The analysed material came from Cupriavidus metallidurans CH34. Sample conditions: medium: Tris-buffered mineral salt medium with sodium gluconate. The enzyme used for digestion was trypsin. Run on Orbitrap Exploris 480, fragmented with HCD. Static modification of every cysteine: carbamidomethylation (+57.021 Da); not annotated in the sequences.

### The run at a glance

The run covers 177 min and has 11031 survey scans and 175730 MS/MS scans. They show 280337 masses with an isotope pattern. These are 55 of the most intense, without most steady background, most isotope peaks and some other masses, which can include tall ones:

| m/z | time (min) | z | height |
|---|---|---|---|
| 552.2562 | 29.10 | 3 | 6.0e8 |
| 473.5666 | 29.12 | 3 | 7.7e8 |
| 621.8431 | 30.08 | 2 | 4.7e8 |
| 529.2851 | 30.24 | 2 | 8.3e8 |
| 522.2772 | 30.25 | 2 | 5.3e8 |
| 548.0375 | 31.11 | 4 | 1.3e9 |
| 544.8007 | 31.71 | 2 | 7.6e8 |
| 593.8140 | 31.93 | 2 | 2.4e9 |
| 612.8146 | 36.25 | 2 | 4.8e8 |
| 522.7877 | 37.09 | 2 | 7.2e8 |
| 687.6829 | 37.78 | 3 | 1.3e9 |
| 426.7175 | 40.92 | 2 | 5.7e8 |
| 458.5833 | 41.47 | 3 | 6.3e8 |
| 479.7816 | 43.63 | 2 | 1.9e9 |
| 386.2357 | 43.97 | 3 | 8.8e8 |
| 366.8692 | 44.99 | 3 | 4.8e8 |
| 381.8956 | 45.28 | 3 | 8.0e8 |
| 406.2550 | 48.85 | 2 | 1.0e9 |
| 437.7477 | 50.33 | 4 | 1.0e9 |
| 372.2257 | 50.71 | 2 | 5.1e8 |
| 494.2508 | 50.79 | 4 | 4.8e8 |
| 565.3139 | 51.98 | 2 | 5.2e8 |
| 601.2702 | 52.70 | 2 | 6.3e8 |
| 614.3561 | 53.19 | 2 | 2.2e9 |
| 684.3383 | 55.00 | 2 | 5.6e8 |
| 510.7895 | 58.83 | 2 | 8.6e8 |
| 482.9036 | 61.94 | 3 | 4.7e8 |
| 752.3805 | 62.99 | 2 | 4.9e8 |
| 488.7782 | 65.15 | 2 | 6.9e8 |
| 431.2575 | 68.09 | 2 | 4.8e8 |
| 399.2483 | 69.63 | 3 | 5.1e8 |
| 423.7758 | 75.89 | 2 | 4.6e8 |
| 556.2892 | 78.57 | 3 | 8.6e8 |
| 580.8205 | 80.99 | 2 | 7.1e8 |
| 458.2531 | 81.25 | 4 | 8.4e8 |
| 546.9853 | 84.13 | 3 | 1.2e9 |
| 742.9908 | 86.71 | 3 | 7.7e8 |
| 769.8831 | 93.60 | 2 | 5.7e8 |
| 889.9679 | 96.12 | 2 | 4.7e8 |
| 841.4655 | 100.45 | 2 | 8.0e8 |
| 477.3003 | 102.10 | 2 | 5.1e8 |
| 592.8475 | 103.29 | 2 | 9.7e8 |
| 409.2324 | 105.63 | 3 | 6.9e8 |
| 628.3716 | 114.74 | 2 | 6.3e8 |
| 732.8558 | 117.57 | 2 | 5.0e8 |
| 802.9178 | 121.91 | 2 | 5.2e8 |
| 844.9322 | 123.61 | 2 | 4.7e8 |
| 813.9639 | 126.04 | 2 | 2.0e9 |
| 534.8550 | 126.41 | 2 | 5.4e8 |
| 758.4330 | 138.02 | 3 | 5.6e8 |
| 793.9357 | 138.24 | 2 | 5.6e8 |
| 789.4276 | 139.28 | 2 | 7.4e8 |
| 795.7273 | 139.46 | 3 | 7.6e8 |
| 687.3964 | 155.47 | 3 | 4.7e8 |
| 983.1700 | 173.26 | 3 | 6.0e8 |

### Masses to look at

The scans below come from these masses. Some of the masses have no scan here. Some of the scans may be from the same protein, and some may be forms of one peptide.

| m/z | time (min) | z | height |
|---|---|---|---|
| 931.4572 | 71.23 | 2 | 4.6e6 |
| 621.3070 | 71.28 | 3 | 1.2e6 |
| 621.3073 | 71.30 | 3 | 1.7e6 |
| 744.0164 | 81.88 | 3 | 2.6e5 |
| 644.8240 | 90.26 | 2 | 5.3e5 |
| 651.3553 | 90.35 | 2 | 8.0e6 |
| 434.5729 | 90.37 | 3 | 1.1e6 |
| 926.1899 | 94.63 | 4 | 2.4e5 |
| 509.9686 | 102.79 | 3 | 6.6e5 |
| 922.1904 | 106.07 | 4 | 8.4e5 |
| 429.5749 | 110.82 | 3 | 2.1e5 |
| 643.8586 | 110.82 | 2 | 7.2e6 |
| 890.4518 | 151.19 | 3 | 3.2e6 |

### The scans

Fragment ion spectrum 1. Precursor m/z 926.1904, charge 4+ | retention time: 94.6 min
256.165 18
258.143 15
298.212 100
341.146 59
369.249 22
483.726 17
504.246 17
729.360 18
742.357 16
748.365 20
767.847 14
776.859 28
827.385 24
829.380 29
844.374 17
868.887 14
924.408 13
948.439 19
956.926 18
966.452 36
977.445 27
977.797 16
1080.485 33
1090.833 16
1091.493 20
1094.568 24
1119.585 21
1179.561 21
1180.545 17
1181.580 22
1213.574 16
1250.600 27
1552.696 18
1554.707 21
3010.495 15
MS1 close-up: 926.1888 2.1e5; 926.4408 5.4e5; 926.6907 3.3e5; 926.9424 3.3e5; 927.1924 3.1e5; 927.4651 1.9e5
Leading candidate: AILAPAGDPYKDPM[+15.9949]FGIQM[+15.9949]TGGSTAVNHSFEQYR
Probability correct: 0.90
Protein: Isoquinoline 1-oxidoreductase subunit beta (iorB, Q1LQU5)
Ions assigned: 742.36 -> y5, 829.38 -> y6, 966.45 -> y7, 483.73 -> y7++, 1080.49 -> y8, 1179.56 -> y9, 1250.60 -> y10, 1552.70 -> y14, 776.86 -> y14++, 827.39 -> y15++, 1554.71 -> y27++, 298.21 -> b3, 369.25 -> b4, 948.44 -> y7-H2O, 767.85 -> y14-H2O++, 341.15 -> int(PAGD), 504.25 -> int(DPYK)

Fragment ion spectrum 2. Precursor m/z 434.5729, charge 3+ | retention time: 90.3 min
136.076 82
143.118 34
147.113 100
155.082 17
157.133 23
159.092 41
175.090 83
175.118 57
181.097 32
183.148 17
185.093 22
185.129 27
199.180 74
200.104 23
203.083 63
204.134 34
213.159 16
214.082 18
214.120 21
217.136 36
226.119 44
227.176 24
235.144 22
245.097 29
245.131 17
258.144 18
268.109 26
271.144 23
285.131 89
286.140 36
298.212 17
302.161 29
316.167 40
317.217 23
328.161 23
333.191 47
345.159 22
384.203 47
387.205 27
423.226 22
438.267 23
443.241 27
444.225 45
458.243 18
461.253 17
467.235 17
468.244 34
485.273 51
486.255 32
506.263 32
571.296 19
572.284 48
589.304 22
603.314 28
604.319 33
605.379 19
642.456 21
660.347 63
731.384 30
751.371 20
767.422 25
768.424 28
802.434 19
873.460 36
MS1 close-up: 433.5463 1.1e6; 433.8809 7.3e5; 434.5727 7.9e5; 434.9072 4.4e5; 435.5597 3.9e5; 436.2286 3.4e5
Leading candidate: AMLIAAAAQQWK
Probability correct: 0.99
Protein: Isoquinoline 1-oxidoreductase subunit beta (iorB, Q1LQU5)
Ions assigned: 147.11 -> y1, 333.19 -> y2, 461.25 -> y3, 589.30 -> y4, 660.35 -> y5, 731.38 -> y6, 802.43 -> y7, 873.46 -> y8, 203.08 -> b2, 316.17 -> b3, 443.24 -> y3-H2O, 444.23 -> y3-NH3, 571.30 -> y4-H2O, 572.28 -> y4-NH3, 175.09 -> a2, 214.12 -> int(AAA), 298.21 -> int(LIA), 328.16 -> int(AQQ), 159.09 -> Imm-W

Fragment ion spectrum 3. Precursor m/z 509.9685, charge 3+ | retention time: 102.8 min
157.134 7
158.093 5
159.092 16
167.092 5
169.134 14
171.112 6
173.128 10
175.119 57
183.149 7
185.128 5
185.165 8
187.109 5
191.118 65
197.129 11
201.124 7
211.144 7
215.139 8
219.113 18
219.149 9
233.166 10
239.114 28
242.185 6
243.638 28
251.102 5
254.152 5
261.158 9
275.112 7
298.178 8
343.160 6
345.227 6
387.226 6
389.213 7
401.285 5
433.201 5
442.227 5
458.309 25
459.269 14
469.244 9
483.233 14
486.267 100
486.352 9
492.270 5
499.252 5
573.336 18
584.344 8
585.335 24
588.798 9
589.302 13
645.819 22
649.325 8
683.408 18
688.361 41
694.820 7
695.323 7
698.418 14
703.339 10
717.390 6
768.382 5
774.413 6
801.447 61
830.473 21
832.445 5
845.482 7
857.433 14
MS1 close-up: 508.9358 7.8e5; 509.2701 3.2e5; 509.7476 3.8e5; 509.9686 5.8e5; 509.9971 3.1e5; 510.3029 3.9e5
Leading candidate: IKGVADVFLVPVDR
Probability correct: 0.99
Protein: Isoquinoline 1-oxidoreductase subunit beta (iorB, Q1LQU5)
Ions assigned: 175.12 -> y1, 389.21 -> y3, 486.27 -> y4, 243.64 -> y4++, 585.34 -> y5, 698.42 -> y6, 845.48 -> y7, 242.19 -> b2, 584.34 -> b6, 683.41 -> b7, 830.47 -> b8, 158.09 -> y1-NH3, 469.24 -> y4-NH3, 343.16 -> int(GVAD)
Likely also present: AFLDDLGLR (2+), giving 219.11 -> b2, 458.31 -> y4, 573.34 -> y5, 688.36 -> y6, 801.45 -> y7

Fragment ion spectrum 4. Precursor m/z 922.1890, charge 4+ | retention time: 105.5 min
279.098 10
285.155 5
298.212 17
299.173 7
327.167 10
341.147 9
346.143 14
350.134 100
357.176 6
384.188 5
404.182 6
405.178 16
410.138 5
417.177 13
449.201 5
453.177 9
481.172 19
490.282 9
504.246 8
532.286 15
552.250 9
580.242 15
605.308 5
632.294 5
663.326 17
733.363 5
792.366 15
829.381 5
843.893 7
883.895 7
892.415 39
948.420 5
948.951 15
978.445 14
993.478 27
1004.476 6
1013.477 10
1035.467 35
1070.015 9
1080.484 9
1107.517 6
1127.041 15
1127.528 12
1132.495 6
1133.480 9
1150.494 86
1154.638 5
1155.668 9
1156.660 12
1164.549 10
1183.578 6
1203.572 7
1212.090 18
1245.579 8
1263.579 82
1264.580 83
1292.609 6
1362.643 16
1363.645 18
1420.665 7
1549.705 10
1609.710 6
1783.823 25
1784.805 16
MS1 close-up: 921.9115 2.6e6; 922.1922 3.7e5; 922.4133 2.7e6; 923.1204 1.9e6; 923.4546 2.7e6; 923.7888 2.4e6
Relative to scan 1, this peptide measures about 16.01 Da lighter. The peaks in common include that scan's b3, y6 and y8.
Leading candidate: AILAPAGDPYKDPM[+15.9949]FGIQMTGGSTAVNHSFEQYR
Probability correct: 0.55
Protein: Isoquinoline 1-oxidoreductase subunit beta (iorB, Q1LQU5), if the peptide is right
Ions assigned: 829.38 -> y6, 1080.48 -> y8, 1784.81 -> y16, 1013.48 -> y18++, 298.21 -> b3, 1420.67 -> y12-H2O, 883.90 -> y16-H2O++, 1004.48 -> y18-H2O++, 1245.58 -> b25-NH3++

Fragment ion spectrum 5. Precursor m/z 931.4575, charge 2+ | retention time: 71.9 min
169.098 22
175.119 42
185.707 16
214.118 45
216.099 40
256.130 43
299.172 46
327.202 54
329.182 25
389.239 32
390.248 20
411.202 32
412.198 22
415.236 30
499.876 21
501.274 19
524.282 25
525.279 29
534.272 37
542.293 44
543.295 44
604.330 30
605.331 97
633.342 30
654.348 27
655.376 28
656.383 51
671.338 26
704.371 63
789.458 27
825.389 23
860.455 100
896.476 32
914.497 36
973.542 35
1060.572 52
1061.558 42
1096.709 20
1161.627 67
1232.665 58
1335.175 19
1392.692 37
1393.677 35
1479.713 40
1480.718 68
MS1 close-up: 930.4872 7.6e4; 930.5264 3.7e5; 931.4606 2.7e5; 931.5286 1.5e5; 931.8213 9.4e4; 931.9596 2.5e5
Leading candidate: VDPASCATSLGVVTSGANR
Probability correct: 0.99
Protein: Isoquinoline 1-oxidoreductase subunit beta (iorB, Q1LQU5)
Ions assigned: 175.12 -> y1, 704.37 -> y7, 860.46 -> y9, 973.54 -> y10, 1060.57 -> y11, 1161.63 -> y12, 1232.67 -> y13, 1392.69 -> y14, 1479.71 -> y15, 216.10 -> int(SGA), 256.13 -> int(PAS), 1480.72 -> y15 13C

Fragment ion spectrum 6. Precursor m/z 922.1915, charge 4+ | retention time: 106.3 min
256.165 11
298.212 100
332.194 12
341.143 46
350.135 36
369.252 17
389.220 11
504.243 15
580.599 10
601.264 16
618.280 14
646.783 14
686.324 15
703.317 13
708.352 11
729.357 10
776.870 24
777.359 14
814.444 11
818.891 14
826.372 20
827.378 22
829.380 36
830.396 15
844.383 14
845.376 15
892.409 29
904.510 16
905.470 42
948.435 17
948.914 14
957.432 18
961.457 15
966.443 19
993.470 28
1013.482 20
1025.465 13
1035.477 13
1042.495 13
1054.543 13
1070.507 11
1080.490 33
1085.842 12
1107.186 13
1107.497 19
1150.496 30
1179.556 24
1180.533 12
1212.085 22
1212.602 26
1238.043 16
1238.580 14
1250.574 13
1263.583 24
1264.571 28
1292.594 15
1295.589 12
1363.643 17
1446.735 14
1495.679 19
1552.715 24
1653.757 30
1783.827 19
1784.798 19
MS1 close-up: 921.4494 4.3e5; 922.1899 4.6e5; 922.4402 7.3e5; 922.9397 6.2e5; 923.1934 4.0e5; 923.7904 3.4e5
Relative to scan 1, this peptide measures about 16.00 Da lighter. Shared peaks include scan 1's y6, y7, y8, y9, y10, y14, y14++ and y15++.
Leading candidate: AILAPAGDPYKDPM[+15.9949]FGIQMTGGSTAVNHSFEQYR
Probability correct: 0.85
Protein: Isoquinoline 1-oxidoreductase subunit beta (iorB, Q1LQU5)
Ions assigned: 829.38 -> y6, 966.44 -> y7, 1080.49 -> y8, 1179.56 -> y9, 1250.57 -> y10, 1495.68 -> y13, 1552.72 -> y14, 776.87 -> y14++, 1653.76 -> y15, 827.38 -> y15++, 1784.80 -> y16, 1013.48 -> y18++, 298.21 -> b3, 369.25 -> b4, 1212.60 -> b12, 948.44 -> y7-H2O, 1180.53 -> y21-NH3++, 341.14 -> int(PAGD), 389.22 -> int(PYK), 504.24 -> int(DPYK), 601.26 -> int(PAGDPY)

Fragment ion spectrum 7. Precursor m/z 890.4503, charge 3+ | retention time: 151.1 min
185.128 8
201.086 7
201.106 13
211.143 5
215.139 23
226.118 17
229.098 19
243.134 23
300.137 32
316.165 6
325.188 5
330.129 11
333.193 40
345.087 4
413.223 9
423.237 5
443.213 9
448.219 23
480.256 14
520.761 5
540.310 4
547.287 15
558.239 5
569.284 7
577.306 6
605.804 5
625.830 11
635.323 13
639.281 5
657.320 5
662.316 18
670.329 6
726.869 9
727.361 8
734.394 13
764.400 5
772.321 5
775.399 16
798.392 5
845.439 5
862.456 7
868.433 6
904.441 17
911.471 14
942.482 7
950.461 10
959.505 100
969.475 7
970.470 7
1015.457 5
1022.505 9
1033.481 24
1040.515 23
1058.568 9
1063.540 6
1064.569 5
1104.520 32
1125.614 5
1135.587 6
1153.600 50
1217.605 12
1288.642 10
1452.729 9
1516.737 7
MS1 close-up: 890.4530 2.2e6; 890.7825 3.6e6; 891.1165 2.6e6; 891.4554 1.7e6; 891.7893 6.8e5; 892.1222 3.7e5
Leading candidate: LEFGQGVHTALPMALAEELDVDWK
Probability correct: 0.99
Protein: Isoquinoline 1-oxidoreductase subunit beta (iorB, Q1LQU5)
Ions assigned: 333.19 -> y2, 448.22 -> y3, 547.29 -> y4, 662.32 -> y5, 775.40 -> y6, 904.44 -> y7, 1033.48 -> y8, 1104.52 -> y9, 1217.61 -> y10, 1288.64 -> y11, 1516.74 -> y13, 243.13 -> b2, 868.43 -> b8, 969.48 -> b9, 1040.52 -> b10, 520.76 -> b10++, 1153.60 -> b11, 577.31 -> b11++, 625.83 -> b12++, 1452.73 -> b14, 726.87 -> b14++, 316.17 -> y2-NH3, 1022.51 -> b10-H2O, 1135.59 -> b11-H2O, 215.14 -> a2, 185.13 -> int(AL), 201.09 -> int(AE), 211.14 -> int(LP), 300.14 -> int(PMA), 330.13 -> int(AEE), 413.22 -> int(ALPM), 423.24 -> int(HTAL), 443.21 -> int(LAEE), 970.47 -> b9 13C

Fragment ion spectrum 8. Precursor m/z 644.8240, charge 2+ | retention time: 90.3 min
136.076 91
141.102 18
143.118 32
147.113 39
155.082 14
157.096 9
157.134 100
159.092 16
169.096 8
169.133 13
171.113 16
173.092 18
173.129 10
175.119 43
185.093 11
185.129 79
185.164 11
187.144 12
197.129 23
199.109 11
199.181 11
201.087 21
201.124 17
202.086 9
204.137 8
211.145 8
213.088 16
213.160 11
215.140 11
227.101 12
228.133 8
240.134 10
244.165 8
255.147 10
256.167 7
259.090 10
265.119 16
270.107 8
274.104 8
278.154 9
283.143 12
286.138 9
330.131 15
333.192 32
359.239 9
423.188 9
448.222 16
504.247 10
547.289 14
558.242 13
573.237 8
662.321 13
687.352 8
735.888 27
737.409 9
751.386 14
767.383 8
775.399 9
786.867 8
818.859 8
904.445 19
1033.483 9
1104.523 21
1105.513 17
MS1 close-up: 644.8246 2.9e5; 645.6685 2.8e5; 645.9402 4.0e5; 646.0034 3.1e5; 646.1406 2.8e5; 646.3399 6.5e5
Compared with scan 7, the neutral mass is about 1380.70 Da lighter. Recurring here: that scan's y2, y3, y4, y5, y6, y7, y8 and y9.
Leading candidate: ALAEELDVDWK
Probability correct: 0.99
Protein: Isoquinoline 1-oxidoreductase subunit beta (iorB, Q1LQU5)
Ions assigned: 147.11 -> y1, 333.19 -> y2, 448.22 -> y3, 547.29 -> y4, 662.32 -> y5, 775.40 -> y6, 904.45 -> y7, 1033.48 -> y8, 1104.52 -> y9, 185.13 -> b2, 256.17 -> b3, 157.13 -> a2, 330.13 -> int(AEE), 159.09 -> Imm-W

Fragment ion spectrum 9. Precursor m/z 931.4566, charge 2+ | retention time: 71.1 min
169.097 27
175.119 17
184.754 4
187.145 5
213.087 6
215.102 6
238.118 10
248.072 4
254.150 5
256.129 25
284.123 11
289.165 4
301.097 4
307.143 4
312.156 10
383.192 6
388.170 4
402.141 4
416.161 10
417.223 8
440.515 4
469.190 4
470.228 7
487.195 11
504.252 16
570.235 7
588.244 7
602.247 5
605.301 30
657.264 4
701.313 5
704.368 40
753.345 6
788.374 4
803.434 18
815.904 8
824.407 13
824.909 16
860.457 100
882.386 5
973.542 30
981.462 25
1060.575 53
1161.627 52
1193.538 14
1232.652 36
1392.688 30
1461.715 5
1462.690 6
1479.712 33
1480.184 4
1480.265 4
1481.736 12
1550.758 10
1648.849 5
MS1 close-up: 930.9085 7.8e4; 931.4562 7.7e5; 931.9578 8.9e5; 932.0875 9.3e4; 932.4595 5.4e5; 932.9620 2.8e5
Same precursor as scan 5. Recurring here: that scan's y7, y9, y10, y11, y12, y13, y14 and y15.
Leading candidate: VDPASCATSLGVVTSGANR
Probability correct: 0.99
Protein: Isoquinoline 1-oxidoreductase subunit beta (iorB, Q1LQU5)
Ions assigned: 175.12 -> y1, 289.17 -> y2, 417.22 -> y4, 504.25 -> y5, 605.30 -> y6, 704.37 -> y7, 803.43 -> y8, 860.46 -> y9, 973.54 -> y10, 1060.58 -> y11, 1161.63 -> y12, 1232.65 -> y13, 1392.69 -> y14, 1479.71 -> y15, 1550.76 -> y16, 824.41 -> y17++, 215.10 -> b2, 312.16 -> b3, 383.19 -> b4, 470.23 -> b5, 1461.72 -> y15-H2O, 1462.69 -> y15-NH3, 815.90 -> y17-NH3++, 169.10 -> int(PA), 213.09 -> int(DP), 238.12 -> int(PAS-H2O), 248.07 -> int(SC), 256.13 -> int(PAS), 284.12 -> int(DPA), 416.16 -> int(PASC), 487.20 -> int(PASCA), 588.24 -> int(PASCAT), 824.91 -> y17++ 13C

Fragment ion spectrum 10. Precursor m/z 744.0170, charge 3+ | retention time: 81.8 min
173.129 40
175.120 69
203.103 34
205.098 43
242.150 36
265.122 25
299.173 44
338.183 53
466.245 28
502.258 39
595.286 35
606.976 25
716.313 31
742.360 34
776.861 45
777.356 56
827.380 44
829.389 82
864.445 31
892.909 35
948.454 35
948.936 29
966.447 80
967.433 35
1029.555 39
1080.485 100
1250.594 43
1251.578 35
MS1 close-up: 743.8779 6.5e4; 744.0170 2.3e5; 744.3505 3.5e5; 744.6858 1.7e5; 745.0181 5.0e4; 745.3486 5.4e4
Relative to scan 6, this peptide measures about 1455.71 Da lighter. The peaks in common include that scan's y6, y7, y8, y10, y14++ and y15++.
Leading candidate: FGIQMTGGSTAVNHSFEQYR
Probability correct: 0.99
Protein: Isoquinoline 1-oxidoreductase subunit beta (iorB, Q1LQU5)
Ions assigned: 175.12 -> y1, 338.18 -> y2, 466.25 -> y3, 595.29 -> y4, 742.36 -> y5, 829.39 -> y6, 966.45 -> y7, 1080.49 -> y8, 1250.59 -> y10, 776.86 -> y14++, 827.38 -> y15++, 892.91 -> y16++, 205.10 -> b2, 242.15 -> int(IQ), 299.17 -> int(GIQ), 777.36 -> y14++ 13C

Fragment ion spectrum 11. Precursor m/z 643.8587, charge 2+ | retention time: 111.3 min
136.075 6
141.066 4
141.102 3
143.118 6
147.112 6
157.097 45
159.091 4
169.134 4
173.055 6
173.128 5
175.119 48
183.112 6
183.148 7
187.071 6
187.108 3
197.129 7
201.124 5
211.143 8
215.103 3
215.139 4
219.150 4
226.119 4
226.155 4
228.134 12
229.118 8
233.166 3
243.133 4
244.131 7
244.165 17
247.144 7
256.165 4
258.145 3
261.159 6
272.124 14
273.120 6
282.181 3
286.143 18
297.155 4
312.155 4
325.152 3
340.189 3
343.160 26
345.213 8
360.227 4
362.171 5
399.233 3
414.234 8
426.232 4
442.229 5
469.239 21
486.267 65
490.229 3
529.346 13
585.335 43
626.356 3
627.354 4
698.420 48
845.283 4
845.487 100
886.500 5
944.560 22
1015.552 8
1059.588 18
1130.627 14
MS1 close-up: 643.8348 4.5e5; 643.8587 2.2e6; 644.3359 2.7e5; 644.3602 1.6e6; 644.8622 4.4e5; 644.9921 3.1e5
Compared with scan 3, the neutral mass is about 241.18 Da lighter. Recurring here: that scan's y1, y4, y5, y6 and y7. Moved by the same mass: scan 3's b6 to 343.16 (b4 here), b7 to 442.23 (b5 here).
Leading candidate: GVADVFLVPVDR
Probability correct: 0.99
Protein: Isoquinoline 1-oxidoreductase subunit beta (iorB, Q1LQU5)
Ions assigned: 175.12 -> y1, 486.27 -> y4, 585.34 -> y5, 698.42 -> y6, 845.49 -> y7, 944.56 -> y8, 1059.59 -> y9, 1130.63 -> y10, 157.10 -> b2, 228.13 -> b3, 343.16 -> b4, 442.23 -> b5, 273.12 -> y2-NH3, 469.24 -> y4-NH3, 325.15 -> b4-H2O, 414.23 -> a5, 169.13 -> int(VP-CO), 187.07 -> int(AD), 187.11 -> int(DV-CO), 197.13 -> int(VP), 215.10 -> int(DV), 219.15 -> int(VF-CO), 233.17 -> int(FL-CO), 247.14 -> int(VF), 261.16 -> int(FL), 312.16 -> int(PVD), 360.23 -> int(VFL), 362.17 -> int(DVF)

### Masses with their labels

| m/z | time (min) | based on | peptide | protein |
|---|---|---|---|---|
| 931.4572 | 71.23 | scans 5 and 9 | VDPASCATSLGVVTSGANR | iorB |
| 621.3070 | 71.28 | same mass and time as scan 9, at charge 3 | VDPASCATSLGVVTSGANR | iorB |
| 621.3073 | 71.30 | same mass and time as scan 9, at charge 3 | VDPASCATSLGVVTSGANR | iorB |
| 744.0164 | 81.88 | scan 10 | FGIQMTGGSTAVNHSFEQYR | iorB |
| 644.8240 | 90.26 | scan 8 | ALAEELDVDWK | iorB |
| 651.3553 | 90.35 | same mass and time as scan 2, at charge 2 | AMLIAAAAQQWK | iorB |
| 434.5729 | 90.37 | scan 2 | AMLIAAAAQQWK | iorB |
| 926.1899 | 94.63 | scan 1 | AILAPAGDPYKDPM[+15.9949]FGIQM[+15.9949]TGGSTAVNHSFEQYR | iorB |
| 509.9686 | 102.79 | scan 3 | IKGVADVFLVPVDR | iorB |
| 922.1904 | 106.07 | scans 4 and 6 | AILAPAGDPYKDPM[+15.9949]FGIQMTGGSTAVNHSFEQYR | iorB |
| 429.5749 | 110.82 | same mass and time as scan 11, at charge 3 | GVADVFLVPVDR | iorB |
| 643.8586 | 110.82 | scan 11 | GVADVFLVPVDR | iorB |
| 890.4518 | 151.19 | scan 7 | LEFGQGVHTALPMALAEELDVDWK | iorB |

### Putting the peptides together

- Scans 1, 2, 3, 5, 6, 7, 8, 9, 10 and 11: 8 peptides of Isoquinoline 1-oxidoreductase subunit beta (iorB, Q1LQU5). These scans cover residues 84-107, 111-144, 152-182 and 266-279 of its 750 residues. Scan 4 may belong here too.